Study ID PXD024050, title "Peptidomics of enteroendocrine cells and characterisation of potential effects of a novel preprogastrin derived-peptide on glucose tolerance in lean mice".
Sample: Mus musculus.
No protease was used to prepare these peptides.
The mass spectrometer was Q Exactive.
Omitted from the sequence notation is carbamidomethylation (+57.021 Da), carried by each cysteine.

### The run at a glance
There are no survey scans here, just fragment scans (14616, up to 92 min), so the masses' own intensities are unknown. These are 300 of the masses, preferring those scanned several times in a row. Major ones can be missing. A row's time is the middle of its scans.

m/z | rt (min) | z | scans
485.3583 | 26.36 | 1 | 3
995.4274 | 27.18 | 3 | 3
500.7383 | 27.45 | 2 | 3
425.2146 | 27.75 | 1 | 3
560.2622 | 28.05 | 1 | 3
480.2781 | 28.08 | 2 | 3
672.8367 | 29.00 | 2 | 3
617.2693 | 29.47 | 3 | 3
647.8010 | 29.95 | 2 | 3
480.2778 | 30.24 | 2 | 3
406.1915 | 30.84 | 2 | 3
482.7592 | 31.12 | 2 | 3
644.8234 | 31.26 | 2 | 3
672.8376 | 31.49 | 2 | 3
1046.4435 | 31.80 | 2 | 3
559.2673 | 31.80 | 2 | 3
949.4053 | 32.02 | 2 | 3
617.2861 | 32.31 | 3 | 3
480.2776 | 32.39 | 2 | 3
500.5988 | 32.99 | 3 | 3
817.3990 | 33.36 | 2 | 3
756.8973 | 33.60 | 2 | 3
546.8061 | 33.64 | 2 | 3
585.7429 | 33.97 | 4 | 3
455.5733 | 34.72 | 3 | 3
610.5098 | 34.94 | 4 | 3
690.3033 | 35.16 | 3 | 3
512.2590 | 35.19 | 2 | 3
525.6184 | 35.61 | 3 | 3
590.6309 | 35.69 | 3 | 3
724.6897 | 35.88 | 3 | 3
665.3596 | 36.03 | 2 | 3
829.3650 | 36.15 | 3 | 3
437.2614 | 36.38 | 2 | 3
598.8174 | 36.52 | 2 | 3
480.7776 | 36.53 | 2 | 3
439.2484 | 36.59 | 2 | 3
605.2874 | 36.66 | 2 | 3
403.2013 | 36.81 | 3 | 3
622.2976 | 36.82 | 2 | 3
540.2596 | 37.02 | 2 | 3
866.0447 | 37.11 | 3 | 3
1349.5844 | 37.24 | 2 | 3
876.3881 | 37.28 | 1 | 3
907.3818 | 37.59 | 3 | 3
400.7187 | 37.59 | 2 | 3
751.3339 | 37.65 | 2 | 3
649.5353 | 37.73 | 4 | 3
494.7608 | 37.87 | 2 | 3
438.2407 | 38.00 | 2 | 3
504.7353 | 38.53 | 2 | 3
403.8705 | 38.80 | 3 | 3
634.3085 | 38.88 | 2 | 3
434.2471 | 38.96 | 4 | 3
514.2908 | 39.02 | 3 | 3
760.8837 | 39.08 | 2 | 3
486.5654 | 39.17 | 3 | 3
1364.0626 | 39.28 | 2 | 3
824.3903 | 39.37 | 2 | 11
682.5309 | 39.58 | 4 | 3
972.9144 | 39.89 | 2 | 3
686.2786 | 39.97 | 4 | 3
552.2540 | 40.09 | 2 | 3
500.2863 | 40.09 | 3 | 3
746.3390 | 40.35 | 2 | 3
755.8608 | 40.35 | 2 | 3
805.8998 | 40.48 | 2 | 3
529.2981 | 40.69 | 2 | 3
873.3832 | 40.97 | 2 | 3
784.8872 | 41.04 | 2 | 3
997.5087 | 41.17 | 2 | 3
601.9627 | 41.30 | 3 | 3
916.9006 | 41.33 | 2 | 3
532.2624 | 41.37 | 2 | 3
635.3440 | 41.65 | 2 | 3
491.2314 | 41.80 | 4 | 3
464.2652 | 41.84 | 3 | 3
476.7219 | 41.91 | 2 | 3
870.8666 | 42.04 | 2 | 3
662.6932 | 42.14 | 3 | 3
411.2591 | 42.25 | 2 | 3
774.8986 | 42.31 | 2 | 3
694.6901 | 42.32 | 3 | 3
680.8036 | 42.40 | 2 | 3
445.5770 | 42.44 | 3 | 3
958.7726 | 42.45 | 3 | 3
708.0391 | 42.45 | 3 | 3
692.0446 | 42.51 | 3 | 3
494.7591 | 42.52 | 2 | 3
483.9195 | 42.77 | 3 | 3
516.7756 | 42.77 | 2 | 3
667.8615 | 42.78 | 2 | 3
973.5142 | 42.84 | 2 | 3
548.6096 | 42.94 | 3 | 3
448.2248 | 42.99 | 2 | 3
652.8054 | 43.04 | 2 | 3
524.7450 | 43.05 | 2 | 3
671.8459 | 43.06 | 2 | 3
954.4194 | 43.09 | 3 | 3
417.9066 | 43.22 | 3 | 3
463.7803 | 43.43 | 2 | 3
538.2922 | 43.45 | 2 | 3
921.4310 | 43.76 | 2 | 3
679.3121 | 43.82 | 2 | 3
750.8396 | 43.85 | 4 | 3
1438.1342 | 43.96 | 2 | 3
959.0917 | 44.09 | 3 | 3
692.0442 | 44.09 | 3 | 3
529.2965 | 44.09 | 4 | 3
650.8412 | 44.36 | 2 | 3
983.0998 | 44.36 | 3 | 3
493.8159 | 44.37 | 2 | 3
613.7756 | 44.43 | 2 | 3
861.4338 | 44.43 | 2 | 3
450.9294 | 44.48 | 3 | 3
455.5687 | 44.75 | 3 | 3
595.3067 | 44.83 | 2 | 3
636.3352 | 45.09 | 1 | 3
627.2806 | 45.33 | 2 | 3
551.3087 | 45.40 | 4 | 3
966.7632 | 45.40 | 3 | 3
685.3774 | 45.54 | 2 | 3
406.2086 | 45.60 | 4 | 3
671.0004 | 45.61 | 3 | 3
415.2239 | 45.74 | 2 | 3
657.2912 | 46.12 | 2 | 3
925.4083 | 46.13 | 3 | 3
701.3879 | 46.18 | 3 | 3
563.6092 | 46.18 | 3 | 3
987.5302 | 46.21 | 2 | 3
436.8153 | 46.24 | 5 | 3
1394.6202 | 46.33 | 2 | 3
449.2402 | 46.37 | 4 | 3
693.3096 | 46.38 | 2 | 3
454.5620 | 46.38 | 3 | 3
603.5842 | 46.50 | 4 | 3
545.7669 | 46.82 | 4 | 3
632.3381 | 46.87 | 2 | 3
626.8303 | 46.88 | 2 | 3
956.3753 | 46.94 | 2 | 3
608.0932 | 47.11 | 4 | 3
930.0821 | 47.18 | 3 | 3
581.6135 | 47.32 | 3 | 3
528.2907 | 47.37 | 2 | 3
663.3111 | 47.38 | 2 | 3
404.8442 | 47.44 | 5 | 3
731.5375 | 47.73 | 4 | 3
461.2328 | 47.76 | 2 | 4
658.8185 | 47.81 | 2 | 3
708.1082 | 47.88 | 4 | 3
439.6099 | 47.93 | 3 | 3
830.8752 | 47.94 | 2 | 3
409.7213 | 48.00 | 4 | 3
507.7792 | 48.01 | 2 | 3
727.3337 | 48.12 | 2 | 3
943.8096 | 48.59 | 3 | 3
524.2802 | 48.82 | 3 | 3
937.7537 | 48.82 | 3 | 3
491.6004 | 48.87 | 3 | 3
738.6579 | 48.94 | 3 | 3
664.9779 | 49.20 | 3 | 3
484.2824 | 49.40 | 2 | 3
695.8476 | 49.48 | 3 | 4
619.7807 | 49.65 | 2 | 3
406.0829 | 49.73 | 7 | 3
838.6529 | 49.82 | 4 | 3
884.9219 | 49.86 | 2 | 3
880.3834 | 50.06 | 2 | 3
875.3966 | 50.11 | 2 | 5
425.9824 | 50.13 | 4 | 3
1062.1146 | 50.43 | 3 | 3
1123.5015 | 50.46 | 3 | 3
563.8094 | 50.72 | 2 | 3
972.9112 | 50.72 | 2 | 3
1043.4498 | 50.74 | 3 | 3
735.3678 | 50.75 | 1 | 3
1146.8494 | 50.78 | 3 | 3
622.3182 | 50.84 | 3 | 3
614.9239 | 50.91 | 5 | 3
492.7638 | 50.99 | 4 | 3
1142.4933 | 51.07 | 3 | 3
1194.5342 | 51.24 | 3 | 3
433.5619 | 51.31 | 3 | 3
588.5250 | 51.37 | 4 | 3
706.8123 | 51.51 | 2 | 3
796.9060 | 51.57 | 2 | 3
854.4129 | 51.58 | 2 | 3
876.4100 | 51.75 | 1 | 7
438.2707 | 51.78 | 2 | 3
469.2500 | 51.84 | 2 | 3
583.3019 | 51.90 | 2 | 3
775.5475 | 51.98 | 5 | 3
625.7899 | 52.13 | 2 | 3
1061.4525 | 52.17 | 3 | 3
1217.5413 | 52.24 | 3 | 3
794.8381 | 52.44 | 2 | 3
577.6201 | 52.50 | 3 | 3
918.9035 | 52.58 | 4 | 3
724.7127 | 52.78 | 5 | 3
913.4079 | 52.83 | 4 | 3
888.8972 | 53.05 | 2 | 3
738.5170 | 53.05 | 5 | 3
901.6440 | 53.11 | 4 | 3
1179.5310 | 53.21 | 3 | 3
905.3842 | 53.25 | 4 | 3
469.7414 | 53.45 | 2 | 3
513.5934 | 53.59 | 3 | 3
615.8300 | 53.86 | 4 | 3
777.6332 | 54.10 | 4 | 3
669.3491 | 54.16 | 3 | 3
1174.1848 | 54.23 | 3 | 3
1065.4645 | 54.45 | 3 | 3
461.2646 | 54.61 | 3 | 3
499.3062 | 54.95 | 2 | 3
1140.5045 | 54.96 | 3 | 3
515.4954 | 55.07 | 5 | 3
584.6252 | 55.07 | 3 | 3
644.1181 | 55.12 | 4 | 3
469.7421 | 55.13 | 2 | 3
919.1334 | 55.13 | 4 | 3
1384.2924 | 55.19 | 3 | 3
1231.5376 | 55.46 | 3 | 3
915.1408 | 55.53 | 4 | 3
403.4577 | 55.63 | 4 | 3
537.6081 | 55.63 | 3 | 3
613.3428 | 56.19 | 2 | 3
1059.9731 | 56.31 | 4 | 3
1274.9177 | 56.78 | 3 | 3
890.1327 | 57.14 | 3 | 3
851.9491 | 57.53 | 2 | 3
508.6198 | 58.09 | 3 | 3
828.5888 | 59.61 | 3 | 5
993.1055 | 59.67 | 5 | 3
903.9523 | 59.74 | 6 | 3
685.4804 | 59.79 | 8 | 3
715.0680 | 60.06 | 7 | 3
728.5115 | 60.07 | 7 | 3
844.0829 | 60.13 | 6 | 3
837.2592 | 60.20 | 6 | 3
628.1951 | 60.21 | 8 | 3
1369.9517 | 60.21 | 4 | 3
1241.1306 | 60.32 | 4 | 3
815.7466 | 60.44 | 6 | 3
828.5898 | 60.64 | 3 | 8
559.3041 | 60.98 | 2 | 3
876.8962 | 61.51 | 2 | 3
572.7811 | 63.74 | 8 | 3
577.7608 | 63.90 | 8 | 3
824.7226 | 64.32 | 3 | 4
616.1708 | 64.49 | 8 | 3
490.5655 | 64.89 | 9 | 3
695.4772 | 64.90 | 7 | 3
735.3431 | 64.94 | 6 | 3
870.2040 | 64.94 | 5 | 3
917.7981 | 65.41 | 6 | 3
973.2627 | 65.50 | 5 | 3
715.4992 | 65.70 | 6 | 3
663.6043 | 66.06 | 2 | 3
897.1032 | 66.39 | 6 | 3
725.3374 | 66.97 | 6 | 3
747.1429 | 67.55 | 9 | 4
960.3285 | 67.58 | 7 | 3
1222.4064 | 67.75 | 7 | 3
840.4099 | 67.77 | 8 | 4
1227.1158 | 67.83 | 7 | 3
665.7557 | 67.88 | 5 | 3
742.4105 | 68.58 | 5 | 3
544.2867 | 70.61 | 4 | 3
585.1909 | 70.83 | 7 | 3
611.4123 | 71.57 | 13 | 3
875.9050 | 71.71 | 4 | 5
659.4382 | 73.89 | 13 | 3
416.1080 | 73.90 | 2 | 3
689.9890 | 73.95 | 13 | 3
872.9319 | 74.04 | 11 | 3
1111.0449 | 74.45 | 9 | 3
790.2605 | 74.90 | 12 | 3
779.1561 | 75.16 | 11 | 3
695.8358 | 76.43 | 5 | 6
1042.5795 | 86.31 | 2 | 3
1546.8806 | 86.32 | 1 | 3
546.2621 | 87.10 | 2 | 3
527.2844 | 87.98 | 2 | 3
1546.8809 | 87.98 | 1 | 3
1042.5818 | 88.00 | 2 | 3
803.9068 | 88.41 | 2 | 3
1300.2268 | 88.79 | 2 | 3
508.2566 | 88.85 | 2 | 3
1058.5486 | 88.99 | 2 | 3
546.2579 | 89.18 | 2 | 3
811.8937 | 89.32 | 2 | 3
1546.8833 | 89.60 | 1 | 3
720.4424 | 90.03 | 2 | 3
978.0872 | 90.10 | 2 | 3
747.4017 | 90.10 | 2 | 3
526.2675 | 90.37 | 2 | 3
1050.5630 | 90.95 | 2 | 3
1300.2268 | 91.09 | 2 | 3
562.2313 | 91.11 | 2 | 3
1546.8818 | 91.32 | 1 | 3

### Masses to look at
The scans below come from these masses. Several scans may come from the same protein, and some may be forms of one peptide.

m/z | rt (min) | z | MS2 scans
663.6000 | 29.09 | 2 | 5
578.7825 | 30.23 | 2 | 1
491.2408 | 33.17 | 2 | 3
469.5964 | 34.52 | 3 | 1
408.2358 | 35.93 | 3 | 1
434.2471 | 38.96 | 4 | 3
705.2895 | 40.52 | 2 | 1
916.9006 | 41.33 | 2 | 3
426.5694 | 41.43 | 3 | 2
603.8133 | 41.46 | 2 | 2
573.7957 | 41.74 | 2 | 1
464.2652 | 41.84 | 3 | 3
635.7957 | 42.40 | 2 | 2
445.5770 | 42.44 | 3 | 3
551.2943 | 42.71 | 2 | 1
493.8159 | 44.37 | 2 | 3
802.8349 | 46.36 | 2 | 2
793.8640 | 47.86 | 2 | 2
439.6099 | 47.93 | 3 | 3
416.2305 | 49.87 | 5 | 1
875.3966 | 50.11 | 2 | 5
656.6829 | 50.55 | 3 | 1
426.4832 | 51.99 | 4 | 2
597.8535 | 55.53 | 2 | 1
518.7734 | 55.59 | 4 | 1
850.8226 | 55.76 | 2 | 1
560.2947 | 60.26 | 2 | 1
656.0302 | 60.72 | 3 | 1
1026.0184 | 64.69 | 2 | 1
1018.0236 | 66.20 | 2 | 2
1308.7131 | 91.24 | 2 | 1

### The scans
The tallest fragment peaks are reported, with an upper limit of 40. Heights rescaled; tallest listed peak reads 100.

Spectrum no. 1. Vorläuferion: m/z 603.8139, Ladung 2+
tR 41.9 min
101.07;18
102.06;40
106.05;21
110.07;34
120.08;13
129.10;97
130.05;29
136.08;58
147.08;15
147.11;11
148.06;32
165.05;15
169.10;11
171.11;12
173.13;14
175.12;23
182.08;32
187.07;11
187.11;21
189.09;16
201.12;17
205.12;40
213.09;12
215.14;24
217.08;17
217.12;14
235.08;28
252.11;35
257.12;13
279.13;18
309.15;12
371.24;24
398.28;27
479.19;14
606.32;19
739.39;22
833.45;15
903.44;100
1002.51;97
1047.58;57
Ion assignments:
106.05: y1+ +S
205.12: y2+ +V
398.28: b4+
903.44: b9+
1002.51: b10+ +V
187.11: y2-H2O+
169.10: b2-NH3+
102.06: imm E
Peptide call: GKLVSESSDVVS - fairly high, 90%

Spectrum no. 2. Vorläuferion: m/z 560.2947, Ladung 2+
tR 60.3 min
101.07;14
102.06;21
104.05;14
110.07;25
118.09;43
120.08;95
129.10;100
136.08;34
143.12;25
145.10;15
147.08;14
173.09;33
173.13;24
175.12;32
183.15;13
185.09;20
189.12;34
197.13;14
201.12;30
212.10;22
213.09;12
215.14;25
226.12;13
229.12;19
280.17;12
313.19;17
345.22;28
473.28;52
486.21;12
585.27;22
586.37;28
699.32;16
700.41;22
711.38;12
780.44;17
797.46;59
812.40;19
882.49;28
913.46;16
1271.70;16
Ion assignments:
118.09: y1+ +V
189.12: y2+ +A
486.21: b7-H2O+
585.27: b8-H2O+
699.32: b10-H2O+
812.40: b11-H2O+
913.46: b12-H2O+
120.08: imm F
Peptide call: GGFGGAGVGGITAV - low, 60%

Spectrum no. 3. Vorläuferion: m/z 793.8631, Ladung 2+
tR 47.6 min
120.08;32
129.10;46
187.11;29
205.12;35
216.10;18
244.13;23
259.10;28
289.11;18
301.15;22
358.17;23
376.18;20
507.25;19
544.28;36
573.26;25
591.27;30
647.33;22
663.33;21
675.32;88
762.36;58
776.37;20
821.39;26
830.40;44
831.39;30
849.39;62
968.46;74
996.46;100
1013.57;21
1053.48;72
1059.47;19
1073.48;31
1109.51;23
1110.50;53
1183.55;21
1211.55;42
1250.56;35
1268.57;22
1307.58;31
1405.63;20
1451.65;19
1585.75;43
Ion assignments:
205.12: y2+ +SV
376.18: y5+ +GGG
591.27: y8+ +GGT
544.28: b5+
675.32: b6+ +M
762.36: b7+ +S
849.39: b8+ +S
996.46: b9+ +F
1053.48: b10+ +G
1110.50: b11+ +G
1211.55: b12+ +T
1268.57: b13+ +G
187.11: y2-H2O+
244.13: y3-H2O+
301.15: y4-H2O+
358.17: y5-H2O+
573.26: y8-H2O+
1250.56: b13-H2O+
1307.58: b14-H2O+
1451.65: b16-H2O+
647.33: a6+
821.39: a8+
968.46: a9+
1183.55: a12+
216.10: int GGT
259.10: int GGGS
120.08: imm F
Peptide call: RQTSAMSSFGGTGGGSV - high, 99%

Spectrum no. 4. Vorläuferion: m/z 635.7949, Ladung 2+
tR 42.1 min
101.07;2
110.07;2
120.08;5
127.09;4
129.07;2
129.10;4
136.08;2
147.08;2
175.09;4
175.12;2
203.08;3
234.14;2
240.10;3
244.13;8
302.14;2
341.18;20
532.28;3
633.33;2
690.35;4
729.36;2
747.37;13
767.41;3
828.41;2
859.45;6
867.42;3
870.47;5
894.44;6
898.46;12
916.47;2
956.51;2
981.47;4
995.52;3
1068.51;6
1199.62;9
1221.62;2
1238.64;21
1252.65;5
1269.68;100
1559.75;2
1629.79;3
Ion assignments:
175.12: y1+ +R
532.28: y6+
633.33: y7+ +T
690.35: y8+ +G
747.37: y9+ +G
894.44: y10+ +F
981.47: y11+ +S
1068.51: y12+ +S
203.08: b2+ +AM
729.36: y9-H2O+
175.09: a2+
120.08: imm F
Peptide call: AMSSFGGTGGGSVR - high, 99%

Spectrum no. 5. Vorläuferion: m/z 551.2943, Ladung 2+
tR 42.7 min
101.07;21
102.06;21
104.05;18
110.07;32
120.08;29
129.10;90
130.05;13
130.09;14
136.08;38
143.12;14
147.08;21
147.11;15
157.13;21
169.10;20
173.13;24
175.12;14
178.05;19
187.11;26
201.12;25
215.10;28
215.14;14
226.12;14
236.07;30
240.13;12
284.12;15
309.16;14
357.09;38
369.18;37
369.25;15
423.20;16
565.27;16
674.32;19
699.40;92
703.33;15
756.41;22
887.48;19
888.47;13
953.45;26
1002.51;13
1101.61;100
Ion assignments:
147.11: y1+ +K
699.40: y7+
887.48: y9+ +ST
1002.51: y10+ +D
215.10: b2+ +VD
129.10: y1-H2O+
130.09: y1-NH3+
201.12: y2-NH3+
284.12: b3-H2O+
187.11: a2+
369.18: int PGVD
Peptide call: VDSTPGVDLAK - fairly high, 90%

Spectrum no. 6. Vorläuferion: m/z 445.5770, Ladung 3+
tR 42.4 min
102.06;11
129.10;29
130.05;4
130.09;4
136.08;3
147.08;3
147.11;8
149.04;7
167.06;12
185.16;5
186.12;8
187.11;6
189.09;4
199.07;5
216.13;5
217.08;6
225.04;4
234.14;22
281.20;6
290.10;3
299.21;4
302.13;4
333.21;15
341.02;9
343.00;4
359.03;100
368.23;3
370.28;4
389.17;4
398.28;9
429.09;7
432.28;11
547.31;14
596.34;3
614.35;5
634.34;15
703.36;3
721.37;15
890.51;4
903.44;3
Relative to scan 1, the neutral mass is about 128.10 Da heavier. Shared peaks include that scan's b4+ and b9+. Shifted by that mass: scan 1's y1+ to 234.14 (y2+ here), y2+ to 333.21 (y3+ here).
Ion assignments:
147.11: y1+ +K
234.14: y2+ +S
333.21: y3+ +V
432.28: y4+ +V
547.31: y5+ +D
634.34: y6+ +S
721.37: y7+ +S
186.12: b2+ +GK
299.21: b3+ +L
398.28: b4+ +V
614.35: b6+ +SE
903.44: b9+ +SSD
129.10: y1-H2O+
130.09: y1-NH3+
216.13: y2-H2O+
703.36: y7-H2O+
281.20: b3-H2O+
596.34: b6-H2O+
370.28: a4+
290.10: int SSD
302.13: int SDV
389.17: int SSDV
102.06: imm E
Peptide call: GKLVSESSDVVSK - high, 99%

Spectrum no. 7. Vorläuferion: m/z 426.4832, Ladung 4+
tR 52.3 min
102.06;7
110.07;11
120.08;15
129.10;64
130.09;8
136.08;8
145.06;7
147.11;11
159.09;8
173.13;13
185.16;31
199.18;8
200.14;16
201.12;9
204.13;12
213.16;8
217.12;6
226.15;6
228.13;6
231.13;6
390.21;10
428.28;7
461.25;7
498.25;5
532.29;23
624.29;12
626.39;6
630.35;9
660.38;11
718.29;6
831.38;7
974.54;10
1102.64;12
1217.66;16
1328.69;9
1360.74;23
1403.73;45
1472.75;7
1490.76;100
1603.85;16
Ion assignments:
147.11: y1+ +K
204.13: y2+ +G
390.21: y3+ +W
461.25: y4+ +A
532.29: y5+ +A
660.38: y6+ +K
974.54: y9+ +SNI
1102.64: y10+ +K
1217.66: y11+ +D
1403.73: y13+ +GE
1490.76: y14+ +S
1603.85: y15+ +L
213.16: b2+ +VL
129.10: y1-H2O+
130.09: y1-NH3+
1328.69: y12-H2O+
1472.75: y14-H2O+
185.16: a2+
145.06: int SG
173.13: int LS-CO
200.14: int KA
201.12: int LS
228.13: int NI
102.06: imm E
159.09: imm W
Peptide call: VLSGEDKSNIKAAWGK - high, 99%

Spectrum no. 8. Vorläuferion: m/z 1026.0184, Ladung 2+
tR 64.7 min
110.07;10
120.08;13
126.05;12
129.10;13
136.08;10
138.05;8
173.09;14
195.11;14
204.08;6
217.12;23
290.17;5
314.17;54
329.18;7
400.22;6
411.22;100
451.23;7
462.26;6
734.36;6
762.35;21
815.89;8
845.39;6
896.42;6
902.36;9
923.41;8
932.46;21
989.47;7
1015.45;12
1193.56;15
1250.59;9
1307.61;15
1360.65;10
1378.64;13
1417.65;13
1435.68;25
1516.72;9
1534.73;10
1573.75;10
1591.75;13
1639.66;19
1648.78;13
Ion assignments:
290.17: y3+ +TAV
762.35: b8+
932.46: b10+ +GL
989.47: b11+ +G
1193.56: b13+ +GF
1250.59: b14+ +G
1307.61: b15+ +G
1378.64: b16+ +A
1534.73: b18+ +GV
1591.75: b19+ +G
1648.78: b20+ +G
1417.65: b17-H2O+
1516.72: b18-H2O+
1573.75: b19-H2O+
815.89: b20-H2O++
734.36: a8+
329.18: int GGIT
120.08: imm F
Peptide call: RGSM(+15.99)GTGVGLGGFGGAGVGGITAV - high, 99%

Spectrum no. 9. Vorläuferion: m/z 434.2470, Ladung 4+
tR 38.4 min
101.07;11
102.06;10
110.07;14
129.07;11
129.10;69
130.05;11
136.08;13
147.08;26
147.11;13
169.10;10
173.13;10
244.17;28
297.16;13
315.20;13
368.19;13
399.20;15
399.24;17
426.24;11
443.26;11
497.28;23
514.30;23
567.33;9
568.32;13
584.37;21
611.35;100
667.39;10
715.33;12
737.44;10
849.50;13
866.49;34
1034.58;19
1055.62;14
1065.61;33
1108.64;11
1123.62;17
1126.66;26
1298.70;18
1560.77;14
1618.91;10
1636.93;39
Ion assignments:
147.11: y1+ +K
244.17: y2+ +P
315.20: y3+ +A
443.26: y4+ +Q
514.30: y5+ +A
611.35: y6+ +P
129.07: b2+ +AG
399.24: b5+ +AKA
567.33: b7+ +PA
1123.62: b13+
129.10: y1-H2O+
426.24: y4-NH3+
1034.58: b12-H2O+
101.07: a2+
297.16: int PAQ
368.19: int APAQ
Peptide call: AGAKAPAKAQASAPAQAPK - high, 99%

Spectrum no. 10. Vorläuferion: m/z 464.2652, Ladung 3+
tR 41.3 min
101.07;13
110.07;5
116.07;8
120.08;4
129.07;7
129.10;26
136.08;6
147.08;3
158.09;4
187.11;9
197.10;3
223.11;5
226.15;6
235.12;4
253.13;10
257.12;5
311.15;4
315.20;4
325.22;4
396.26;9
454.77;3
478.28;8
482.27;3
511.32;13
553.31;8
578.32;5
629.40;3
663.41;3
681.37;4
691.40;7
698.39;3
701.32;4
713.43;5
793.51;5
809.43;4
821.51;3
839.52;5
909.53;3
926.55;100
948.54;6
Ion assignments:
116.07: y1+ +P
187.11: y2+ +A
315.20: y3+ +K
511.32: y5+ +PV
129.07: b2+ +GA
257.12: b3+ +Q
553.31: b6+ +APK
681.37: b8+ +GA
809.43: b9+ +Q
396.26: y4-H2O+
101.07: a2+
325.22: int PVK
482.27: int PKGAQ
Peptide call: GAQAPKGAQAPVKAP - high, 99%

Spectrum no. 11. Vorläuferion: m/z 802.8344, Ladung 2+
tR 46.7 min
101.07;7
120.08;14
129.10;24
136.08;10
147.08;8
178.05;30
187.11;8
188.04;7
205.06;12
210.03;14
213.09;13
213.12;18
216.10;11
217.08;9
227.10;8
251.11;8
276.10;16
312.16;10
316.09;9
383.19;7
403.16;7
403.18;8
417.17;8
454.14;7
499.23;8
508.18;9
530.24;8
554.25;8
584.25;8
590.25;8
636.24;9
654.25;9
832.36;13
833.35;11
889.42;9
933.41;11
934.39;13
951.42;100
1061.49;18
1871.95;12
Ion assignments:
951.42: y11+
205.06: b2+ +GM(+15.99)
654.25: b6+
216.10: y2-H2O+
217.08: y2-NH3+
417.17: y5-H2O+
933.41: y11-H2O+
934.39: y11-NH3+
508.18: b5-H2O+
590.25: b6-CH4SO+
636.24: b6-H2O+
101.07: imm Q
120.08: imm F
Peptide call: GM(+15.99)SSFQPGFGSAGGSNT - low, 60%

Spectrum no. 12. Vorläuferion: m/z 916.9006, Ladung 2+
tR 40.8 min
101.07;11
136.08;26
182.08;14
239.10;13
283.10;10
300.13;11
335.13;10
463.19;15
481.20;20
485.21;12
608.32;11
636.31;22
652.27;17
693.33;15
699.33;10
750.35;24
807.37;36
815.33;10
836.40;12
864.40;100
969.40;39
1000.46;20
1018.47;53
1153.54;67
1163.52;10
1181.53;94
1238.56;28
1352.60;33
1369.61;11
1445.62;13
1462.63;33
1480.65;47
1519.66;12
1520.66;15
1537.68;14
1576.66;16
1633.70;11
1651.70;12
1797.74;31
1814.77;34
Ion assignments: -
Peptide call: not identified

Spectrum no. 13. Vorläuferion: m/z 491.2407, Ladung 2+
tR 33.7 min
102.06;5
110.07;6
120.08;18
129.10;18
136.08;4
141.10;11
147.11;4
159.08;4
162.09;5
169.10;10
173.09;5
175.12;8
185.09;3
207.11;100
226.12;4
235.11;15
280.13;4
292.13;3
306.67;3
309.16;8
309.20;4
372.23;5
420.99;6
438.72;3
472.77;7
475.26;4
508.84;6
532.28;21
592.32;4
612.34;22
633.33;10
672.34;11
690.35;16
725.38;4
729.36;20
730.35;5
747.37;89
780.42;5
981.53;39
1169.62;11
Against scan 4, the neutral mass is about 289.11 Da lighter. Shared peaks include scan 4's y1+, y6+, y7+, y8+ and y9+.
Ion assignments:
175.12: y1+ +R
475.26: y5+
532.28: y6+ +G
633.33: y7+ +T
690.35: y8+ +G
747.37: y9+ +G
235.11: b2+ +SF
292.13: b3+ +G
672.34: y8-H2O+
729.36: y9-H2O+
730.35: y9-NH3+
438.72: y10-H2O++
207.11: a2+
159.08: int GT
120.08: imm F
Peptide call: SFGGTGGGSVR - high, 99%

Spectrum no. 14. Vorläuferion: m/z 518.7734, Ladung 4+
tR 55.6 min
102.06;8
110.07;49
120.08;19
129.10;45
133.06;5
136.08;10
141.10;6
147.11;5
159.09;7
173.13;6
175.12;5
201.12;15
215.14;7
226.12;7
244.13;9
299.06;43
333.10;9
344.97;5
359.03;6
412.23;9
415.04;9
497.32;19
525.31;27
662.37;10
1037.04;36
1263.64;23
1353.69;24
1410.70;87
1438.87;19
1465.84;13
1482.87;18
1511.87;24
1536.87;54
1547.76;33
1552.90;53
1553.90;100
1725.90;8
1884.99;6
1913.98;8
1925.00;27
Ion assignments:
1353.69: y14+
1410.70: y15+ +G
1547.76: y16+ +H
412.23: b4+
525.31: b5+ +I
662.37: b6+ +H
497.32: a5+
226.12: int GVS-H2O
244.13: int GVS
110.07: imm H
120.08: imm F
Peptide call: RAPSIHGGSGGRGVSVSSTRF - low, 60%

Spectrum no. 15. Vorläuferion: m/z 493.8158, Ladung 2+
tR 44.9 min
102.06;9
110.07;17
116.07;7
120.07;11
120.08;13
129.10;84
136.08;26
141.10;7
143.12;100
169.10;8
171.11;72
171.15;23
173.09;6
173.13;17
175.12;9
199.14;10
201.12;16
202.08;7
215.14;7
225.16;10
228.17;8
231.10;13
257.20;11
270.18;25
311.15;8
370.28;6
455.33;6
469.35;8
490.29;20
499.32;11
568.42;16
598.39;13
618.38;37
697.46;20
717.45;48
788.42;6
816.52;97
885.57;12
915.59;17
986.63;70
Ion assignments:
120.07: y1+ +T
490.29: y4+ +KIE
618.38: y5+ +K
717.45: y6+ +V
816.52: y7+ +V
915.59: y8+ +V
171.11: b2+ +AV
270.18: b3+ +V
102.06: y1-H2O+
231.10: y2-H2O+
143.12: a2+
986.63: p+
171.15: int VV-CO
199.14: int VV
228.17: int VK
257.20: int KK
370.28: int KKI
455.33: int VVKK
469.35: int VKKI
499.32: int KKIE
Peptide call: AVVVKKIET - high, 99%

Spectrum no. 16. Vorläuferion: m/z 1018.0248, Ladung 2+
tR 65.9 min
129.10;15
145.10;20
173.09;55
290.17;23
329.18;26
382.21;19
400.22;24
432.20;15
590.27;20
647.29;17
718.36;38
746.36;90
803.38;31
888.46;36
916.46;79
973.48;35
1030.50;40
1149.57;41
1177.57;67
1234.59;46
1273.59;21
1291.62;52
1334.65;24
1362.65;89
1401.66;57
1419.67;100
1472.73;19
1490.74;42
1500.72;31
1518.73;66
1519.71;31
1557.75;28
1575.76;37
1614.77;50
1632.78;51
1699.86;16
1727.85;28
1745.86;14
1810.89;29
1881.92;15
Compared with scan 8, this peptide measures about 15.99 Da lighter. Recurring here: scan 8's y3+. Shifted by that mass: that scan's b8+ to 746.36, b10+ to 916.46, b11+ to 973.48, b13+ to 1177.57, b14+ to 1234.59.
Ion assignments:
290.17: y3+ +TAV
432.20: b4+
590.27: b6+ +GT
647.29: b7+ +G
746.36: b8+ +V
803.38: b9+ +G
916.46: b10+ +L
973.48: b11+ +G
1030.50: b12+ +G
1177.57: b13+ +F
1234.59: b14+ +G
1291.62: b15+ +G
1362.65: b16+ +A
1419.67: b17+ +G
1518.73: b18+ +V
1575.76: b19+ +G
1632.78: b20+ +G
1745.86: b21+ +I
1273.59: b15-H2O+
1401.66: b17-H2O+
1500.72: b18-H2O+
1557.75: b19-H2O+
1614.77: b20-H2O+
1727.85: b21-H2O+
718.36: a8+
888.46: a10+
1149.57: a13+
1334.65: a16+
1490.74: a18+
145.10: int TA-CO
173.09: int TA
329.18: int GGIT
Peptide call: RGSMGTGVGLGGFGGAGVGGITAV - high, 99%

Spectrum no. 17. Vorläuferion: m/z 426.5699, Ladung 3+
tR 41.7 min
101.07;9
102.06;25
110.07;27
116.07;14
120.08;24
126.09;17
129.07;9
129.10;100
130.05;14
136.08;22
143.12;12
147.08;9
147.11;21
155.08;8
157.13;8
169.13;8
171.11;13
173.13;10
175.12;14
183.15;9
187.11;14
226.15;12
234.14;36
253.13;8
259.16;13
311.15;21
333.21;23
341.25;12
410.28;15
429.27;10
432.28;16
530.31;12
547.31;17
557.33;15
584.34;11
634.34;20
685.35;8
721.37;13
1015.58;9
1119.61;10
Relative to scan 6, this peptide measures about 57.02 Da lighter. Recurring here: scan 6's y1+, y2+, y3+, y4+, y5+, y6+ and y7+. Moved by the same mass: scan 6's b4+ to 341.25 (b3+ here), b6+ to 557.33 (b5+ here).
Ion assignments:
147.11: y1+ +K
234.14: y2+ +S
333.21: y3+ +V
432.28: y4+ +V
547.31: y5+ +D
634.34: y6+ +S
721.37: y7+ +S
341.25: b3+ +KLV
557.33: b5+ +SE
129.10: y1-H2O+
410.28: b4-H2O+
102.06: imm E
Peptide call: KLVSESSDVVSK - high, 99%

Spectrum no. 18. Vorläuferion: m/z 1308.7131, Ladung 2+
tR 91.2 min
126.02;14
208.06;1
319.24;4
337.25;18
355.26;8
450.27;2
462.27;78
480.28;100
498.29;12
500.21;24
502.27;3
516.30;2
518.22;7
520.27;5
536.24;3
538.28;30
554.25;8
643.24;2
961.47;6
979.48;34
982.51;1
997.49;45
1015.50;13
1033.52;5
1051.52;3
Ion assignments: -
Peptide call: no reliable match

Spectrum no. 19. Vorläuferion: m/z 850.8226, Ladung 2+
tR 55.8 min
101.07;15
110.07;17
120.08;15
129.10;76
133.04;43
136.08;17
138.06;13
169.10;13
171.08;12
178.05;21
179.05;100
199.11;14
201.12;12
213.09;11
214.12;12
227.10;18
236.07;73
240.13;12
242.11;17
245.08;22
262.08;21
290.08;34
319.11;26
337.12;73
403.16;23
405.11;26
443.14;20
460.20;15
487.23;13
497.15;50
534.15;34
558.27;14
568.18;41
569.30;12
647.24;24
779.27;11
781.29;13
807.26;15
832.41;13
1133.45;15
Ion assignments:
179.05: y1+ +C
236.07: y2+ +G
337.12: y3+ +T
497.15: y4+ +C
568.18: y5+ +A
781.29: y7+ +NV
245.08: b2+ +DE
405.11: b3+ +C
534.15: b4+ +E
647.24: b5+ +L
807.26: b6+ +C
1133.45: b9+ +INV
319.11: y3-H2O+
779.27: a6+
214.12: int NV
262.08: int CT
290.08: int EC
403.16: int CEL
487.23: int CINV
133.04: imm C(cam)
Peptide call: DECELCINVACTGC - high, 99%

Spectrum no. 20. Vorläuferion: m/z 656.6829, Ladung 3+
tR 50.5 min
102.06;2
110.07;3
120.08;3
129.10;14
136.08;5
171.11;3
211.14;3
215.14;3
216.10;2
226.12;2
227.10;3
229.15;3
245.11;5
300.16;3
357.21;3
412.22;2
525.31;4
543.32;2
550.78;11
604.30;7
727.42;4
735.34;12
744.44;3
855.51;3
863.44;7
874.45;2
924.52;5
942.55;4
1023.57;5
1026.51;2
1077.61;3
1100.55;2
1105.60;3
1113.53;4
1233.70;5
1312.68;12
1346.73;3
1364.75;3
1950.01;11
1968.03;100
Ion assignments:
604.30: y6+
735.34: y7+ +M
863.44: y8+ +K
1026.51: y9+ +Y
1113.53: y10+ +S
727.42: b6+
855.51: b7+ +K
942.55: b8+ +S
1105.60: b9+ +Y
1233.70: b10+ +K
1364.75: b11+ +M
924.52: b8-H2O+
1346.73: b11-H2O+
102.06: a1+
215.14: a2+
1077.61: a9+
1968.03: p+
136.08: imm Y
Peptide call: (+42.01)-SIRVTQKSYKMSTSGPR - fairly high, 90%

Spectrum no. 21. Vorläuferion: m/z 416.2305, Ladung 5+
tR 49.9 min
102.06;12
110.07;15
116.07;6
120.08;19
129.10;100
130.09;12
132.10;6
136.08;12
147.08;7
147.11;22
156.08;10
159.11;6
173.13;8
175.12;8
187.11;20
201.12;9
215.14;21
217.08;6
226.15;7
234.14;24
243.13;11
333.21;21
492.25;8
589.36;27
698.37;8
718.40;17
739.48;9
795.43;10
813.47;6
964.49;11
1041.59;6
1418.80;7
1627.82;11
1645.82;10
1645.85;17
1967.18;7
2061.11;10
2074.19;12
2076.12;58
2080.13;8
Compared with scan 6, this peptide measures about 742.41 Da heavier. Recurring here: scan 6's y1+, y2+ and y3+. Moved by the same mass: scan 6's b9+ to 1645.85 (b15+ here).
Ion assignments:
147.11: y1+ +K
234.14: y2+ +S
333.21: y3+ +V
1645.85: b15+
129.10: y1-H2O+
130.09: y1-NH3+
1627.82: b15-H2O+
102.06: imm E
Peptide call: KIETRDGKLVSESSDVVSK - fairly high, 90%

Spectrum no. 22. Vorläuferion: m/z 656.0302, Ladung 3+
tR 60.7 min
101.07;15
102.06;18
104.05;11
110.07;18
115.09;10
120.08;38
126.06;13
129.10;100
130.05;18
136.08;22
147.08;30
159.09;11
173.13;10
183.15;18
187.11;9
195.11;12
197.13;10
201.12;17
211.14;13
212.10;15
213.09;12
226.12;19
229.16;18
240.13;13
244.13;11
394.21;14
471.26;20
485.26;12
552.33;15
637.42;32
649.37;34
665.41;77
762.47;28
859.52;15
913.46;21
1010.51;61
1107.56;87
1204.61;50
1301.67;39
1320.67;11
Ion assignments:
913.46: y9+
1010.51: y10+ +P
1107.56: y11+ +P
1204.61: y12+ +P
1301.67: y13+ +P
552.33: b5+
665.41: b6+ +L
762.47: b7+ +P
859.52: b8+ +P
637.42: a6+
183.15: int LP-CO
195.11: int PP
211.14: int LP
104.05: imm M
Peptide call: ARNLPLPPPPPPRGGDLMA - fairly high, 90%

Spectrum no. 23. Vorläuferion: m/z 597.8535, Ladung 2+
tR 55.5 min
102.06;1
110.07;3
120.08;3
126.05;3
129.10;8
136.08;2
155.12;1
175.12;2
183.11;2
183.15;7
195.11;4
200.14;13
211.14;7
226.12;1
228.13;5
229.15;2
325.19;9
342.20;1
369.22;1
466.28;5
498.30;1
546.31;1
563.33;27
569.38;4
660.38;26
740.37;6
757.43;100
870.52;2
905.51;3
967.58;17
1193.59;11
Ion assignments:
175.12: y1+ +R
369.22: y3+ +PP
466.28: y4+ +P
563.33: y5+ +P
660.38: y6+ +P
757.43: y7+ +P
870.52: y8+ +L
967.58: y9+ +P
228.13: b2+ +NL
325.19: b3+ +P
546.31: y5-NH3+
200.14: a2+
183.15: int LP-CO
195.11: int PP
211.14: int LP
Peptide call: NLPLPPPPPPR - high, 99%

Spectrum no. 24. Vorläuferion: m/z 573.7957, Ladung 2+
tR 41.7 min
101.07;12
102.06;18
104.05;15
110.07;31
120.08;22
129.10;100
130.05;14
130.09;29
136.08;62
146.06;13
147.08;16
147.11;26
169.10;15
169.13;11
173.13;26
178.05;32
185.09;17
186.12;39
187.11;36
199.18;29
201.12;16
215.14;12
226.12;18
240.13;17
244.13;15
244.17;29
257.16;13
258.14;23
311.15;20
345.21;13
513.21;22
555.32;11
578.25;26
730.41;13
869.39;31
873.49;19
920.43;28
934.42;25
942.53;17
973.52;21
Ion assignments:
147.11: y1+ +K
244.17: y4++ +LVQ
730.41: y6+ +NE
973.52: y8+ +DK
129.10: y1-H2O+
130.09: y1-NH3+
257.16: y2-H2O+
258.14: y2-NH3+
513.21: b4-H2O+
146.06: a1+
102.06: imm E
104.05: imm M
Peptide call: (+42.01)-MDKNELVQK - fairly high, 85%

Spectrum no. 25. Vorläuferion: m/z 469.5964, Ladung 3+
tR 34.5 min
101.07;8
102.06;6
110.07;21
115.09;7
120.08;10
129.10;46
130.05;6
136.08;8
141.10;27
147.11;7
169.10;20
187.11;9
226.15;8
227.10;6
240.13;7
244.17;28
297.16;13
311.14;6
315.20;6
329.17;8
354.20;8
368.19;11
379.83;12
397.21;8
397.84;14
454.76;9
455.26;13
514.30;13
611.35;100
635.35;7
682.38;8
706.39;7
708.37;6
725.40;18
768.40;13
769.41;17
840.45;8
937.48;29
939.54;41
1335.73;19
Relative to scan 9, this peptide measures about 327.19 Da lighter. The peaks in common include that scan's y1+, y2+, y3+, y5+ and y6+. Shifted by that mass: that scan's b7+ to 240.13 (b3+ here).
Ion assignments:
147.11: y1+ +K
244.17: y2+ +P
315.20: y3+ +A
514.30: y5+ +AQ
611.35: y6+ +P
682.38: y7+ +A
840.45: y9+ +AS
1335.73: y14+
169.10: b2+ +AP
240.13: b3+ +A
725.40: b8+
129.10: y1-H2O+
226.15: y2-H2O+
708.37: b8-NH3+
354.20: b8-H2O++
141.10: a2+
297.16: int PAQ
368.19: int APAQ
101.07: imm Q
Peptide call: APAKAQASAPAQAPK - high, 99%

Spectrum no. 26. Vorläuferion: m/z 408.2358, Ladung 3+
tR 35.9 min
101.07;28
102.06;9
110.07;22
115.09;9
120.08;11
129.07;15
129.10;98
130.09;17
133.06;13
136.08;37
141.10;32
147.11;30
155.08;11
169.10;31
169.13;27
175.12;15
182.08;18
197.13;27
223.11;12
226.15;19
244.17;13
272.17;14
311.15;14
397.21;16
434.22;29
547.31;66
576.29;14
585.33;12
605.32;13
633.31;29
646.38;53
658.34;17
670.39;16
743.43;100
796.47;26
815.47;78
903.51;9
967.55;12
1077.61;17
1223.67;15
Ion assignments:
147.11: y1+ +K
670.39: y7+
129.07: b2+ +GA
129.10: y1-H2O+
130.09: y1-NH3+
1077.61: y11-NH3+
101.07: a2+
Peptide call: GAQAPKGAQAPVK - fairly high, 85%

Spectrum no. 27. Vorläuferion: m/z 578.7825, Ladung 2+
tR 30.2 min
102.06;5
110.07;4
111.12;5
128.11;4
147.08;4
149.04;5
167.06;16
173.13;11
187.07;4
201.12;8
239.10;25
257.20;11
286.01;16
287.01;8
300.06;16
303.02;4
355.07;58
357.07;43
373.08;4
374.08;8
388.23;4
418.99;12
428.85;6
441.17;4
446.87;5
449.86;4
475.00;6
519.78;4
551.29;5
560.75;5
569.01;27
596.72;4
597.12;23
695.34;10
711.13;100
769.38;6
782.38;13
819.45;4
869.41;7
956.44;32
Ion assignments:
388.23: y4+
551.29: y5+ +Y
695.34: y7+ +GS
782.38: y8+ +S
869.41: y9+ +S
956.44: y10+ +S
201.12: b2+ +VT
173.13: a2+
Peptide call: VTSSSGSYGGVR - high, 99%

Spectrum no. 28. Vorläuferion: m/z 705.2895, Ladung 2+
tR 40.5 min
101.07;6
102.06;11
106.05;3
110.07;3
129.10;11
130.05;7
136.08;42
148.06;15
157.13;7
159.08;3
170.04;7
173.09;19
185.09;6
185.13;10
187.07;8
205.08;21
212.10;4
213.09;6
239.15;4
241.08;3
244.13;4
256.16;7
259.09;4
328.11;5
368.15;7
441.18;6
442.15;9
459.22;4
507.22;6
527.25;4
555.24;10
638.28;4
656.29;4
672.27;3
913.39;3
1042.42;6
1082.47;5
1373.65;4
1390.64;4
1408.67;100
Ion assignments:
148.06: y1+ +E
205.08: y2+ +G
368.15: y3+ +Y
212.10: b2+ +NP
442.15: b4+ +DD
555.24: b5+ +I
656.29: b6+ +T
913.39: b8+ +QE
1042.42: b9+ +E
130.05: y1-H2O+
187.07: y2-H2O+
638.28: b6-H2O+
527.25: a5+
328.11: int PDD
101.07: imm Q
102.06: imm E
136.08: imm Y
Peptide call: NPDDITQEEYGE - high, 99%

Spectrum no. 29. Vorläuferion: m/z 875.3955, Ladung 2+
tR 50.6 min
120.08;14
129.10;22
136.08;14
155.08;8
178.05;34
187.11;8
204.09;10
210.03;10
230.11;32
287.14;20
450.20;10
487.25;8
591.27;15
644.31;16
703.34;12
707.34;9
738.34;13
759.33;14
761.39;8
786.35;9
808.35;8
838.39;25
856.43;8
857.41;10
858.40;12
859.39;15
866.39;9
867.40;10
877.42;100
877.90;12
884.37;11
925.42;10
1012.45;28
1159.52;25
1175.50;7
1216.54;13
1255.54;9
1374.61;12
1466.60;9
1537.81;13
Against scan 3, the neutral mass is about 163.06 Da heavier. Shared peaks include scan 3's y8+. Shifted by that mass: scan 3's b5+ to 707.34 (b6+ here), b6+ to 838.39 (b7+ here), b7+ to 925.42 (b8+ here), b8+ to 1012.45 (b9+ here), b9+ to 1159.52 (b10+ here).
Ion assignments:
591.27: y8+
738.34: y9+ +F
707.34: b6+
838.39: b7+ +M
925.42: b8+ +S
1012.45: b9+ +S
1159.52: b10+ +F
1216.54: b11+ +G
1374.61: b13+ +GT
187.11: y2-H2O+
866.39: p-H2O++
120.08: imm F
136.08: imm Y
Peptide call: YRQTSAMSSFGGTGGGSV - fairly high, 90%

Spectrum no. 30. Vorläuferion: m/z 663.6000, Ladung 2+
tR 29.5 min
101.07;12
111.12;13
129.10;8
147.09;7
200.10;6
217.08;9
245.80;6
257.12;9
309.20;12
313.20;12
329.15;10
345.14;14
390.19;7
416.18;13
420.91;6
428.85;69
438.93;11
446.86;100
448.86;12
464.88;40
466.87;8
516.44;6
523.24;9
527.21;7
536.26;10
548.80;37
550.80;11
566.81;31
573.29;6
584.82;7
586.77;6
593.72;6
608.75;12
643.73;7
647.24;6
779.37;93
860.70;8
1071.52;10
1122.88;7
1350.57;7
Ion assignments: -
Peptide call: no peptide assigned

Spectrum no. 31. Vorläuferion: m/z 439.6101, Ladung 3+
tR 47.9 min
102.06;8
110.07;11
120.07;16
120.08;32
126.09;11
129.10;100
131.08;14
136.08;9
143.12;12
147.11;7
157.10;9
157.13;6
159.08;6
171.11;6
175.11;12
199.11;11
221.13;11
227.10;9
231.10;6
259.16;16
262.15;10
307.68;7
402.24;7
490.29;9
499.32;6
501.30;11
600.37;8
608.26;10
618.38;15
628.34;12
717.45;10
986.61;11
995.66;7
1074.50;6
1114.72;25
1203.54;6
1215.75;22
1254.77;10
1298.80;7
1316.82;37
Compared with scan 15, the neutral mass is about 330.19 Da heavier. Recurring here: that scan's y1+, y4+, y5+ and y6+. Shifted by that mass: scan 15's b2+ to 501.30 (b5+ here), b3+ to 600.37 (b6+ here).
Ion assignments:
120.07: y1+ +T
490.29: y4+ +KIE
618.38: y5+ +K
717.45: y6+ +V
986.61: y9+ +AVV
1114.72: y10+ +K
1215.75: y11+ +T
402.24: b4+
501.30: b5+ +V
600.37: b6+ +V
102.06: y1-H2O+
231.10: y2-H2O+
157.10: b3-H2O++
175.11: a2+
1316.82: p+
499.32: int KKIE
Peptide call: TTKAVVVKKIET - high, 99%

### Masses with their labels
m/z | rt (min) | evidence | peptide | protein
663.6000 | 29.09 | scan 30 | unlabelled | -
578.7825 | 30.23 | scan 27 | VTSSSGSYGGVR | Krt19 (or a close relative)
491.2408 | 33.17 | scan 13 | SFGGTGGGSVR | Krt19 (or a close relative)
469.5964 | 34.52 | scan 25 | APAKAQASAPAQAPK | Rpl29
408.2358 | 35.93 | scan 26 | GAQAPKGAQAPVK | Rpl29
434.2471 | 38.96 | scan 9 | AGAKAPAKAQASAPAQAPK | Rpl29
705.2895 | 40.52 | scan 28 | NPDDITQEEYGE | Hsp90ab1
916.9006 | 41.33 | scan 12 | unlabelled | -
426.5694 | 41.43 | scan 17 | KLVSESSDVVSK | Krt8 (or a close relative)
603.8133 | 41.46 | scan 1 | GKLVSESSDVVS | Krt8 (or a close relative)
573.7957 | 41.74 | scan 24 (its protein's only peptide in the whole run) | (+42.01)-MDKNELVQK | Ywhaz (rests on one peptide)
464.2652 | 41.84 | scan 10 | GAQAPKGAQAPVKAP | Rpl29
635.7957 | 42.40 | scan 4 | AMSSFGGTGGGSVR | Krt19 (or a close relative)
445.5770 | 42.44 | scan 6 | GKLVSESSDVVSK | Krt8 (or a close relative)
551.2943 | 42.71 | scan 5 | VDSTPGVDLAK | Krt19 (or a close relative)
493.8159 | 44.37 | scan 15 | AVVVKKIET | Krt8 (or a close relative)
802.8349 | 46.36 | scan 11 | GM(+15.99)SSFQPGFGSAGGSNT (uncertain) | Krt8 (or a close relative), if the peptide is right
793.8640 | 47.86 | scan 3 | RQTSAMSSFGGTGGGSV | Krt19 (or a close relative)
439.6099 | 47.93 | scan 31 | TTKAVVVKKIET | Krt8 (or a close relative)
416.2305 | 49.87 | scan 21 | KIETRDGKLVSESSDVVSK | Krt8 (or a close relative)
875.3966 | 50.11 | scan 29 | YRQTSAMSSFGGTGGGSV | Krt19 (or a close relative)
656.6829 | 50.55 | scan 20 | (+42.01)-SIRVTQKSYKMSTSGPR | Krt8 (or a close relative)
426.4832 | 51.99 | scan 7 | VLSGEDKSNIKAAWGK | Hba (or a close relative)
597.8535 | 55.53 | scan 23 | NLPLPPPPPPR | Hnrnpk
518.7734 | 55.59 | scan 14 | RAPSIHGGSGGRGVSVSSTRF (uncertain) | Krt19 (or a close relative), if the peptide is right
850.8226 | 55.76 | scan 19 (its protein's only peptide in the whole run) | DECELCINVACTGC | Guca2b (rests on one peptide)
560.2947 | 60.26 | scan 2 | GGFGGAGVGGITAV (uncertain) | Krt8 (or a close relative), if the peptide is right
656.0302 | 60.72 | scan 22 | ARNLPLPPPPPPRGGDLMA | Hnrnpk
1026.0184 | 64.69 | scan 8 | RGSM(+15.99)GTGVGLGGFGGAGVGGITAV | Krt8 (or a close relative)
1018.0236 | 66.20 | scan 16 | RGSMGTGVGLGGFGGAGVGGITAV | Krt8 (or a close relative)
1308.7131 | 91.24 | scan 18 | unlabelled | -

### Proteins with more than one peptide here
- Scans 1, 6, 8, 15, 16, 17, 20, 21 and 31: 8 peptides of Keratin, type II cytoskeletal 8 (Krt8, P11679). These scans cover residues 2-18, 49-72 and 464-490 of its 490 residues. Scans 2 and 11 may belong here too.
- Scans 3, 4, 5, 13, 27 and 29: 6 peptides of Keratin, type I cytoskeletal 19 (Krt19, P19001). These scans cover residues 6-24, 53-64 and 240-250 of its 403 residues. Scan 14 may belong here too.
- Scans 9, 10, 25 and 26: 4 peptides of Large ribosomal subunit protein eL29 (Rpl29, P47915). These scans cover residues 127-160 of its 160 residues.
- Scans 22 and 23: 2 peptides of Heterogeneous nuclear ribonucleoprotein K (Hnrnpk, P61979). These scans cover residues 304-322 of its 463 residues.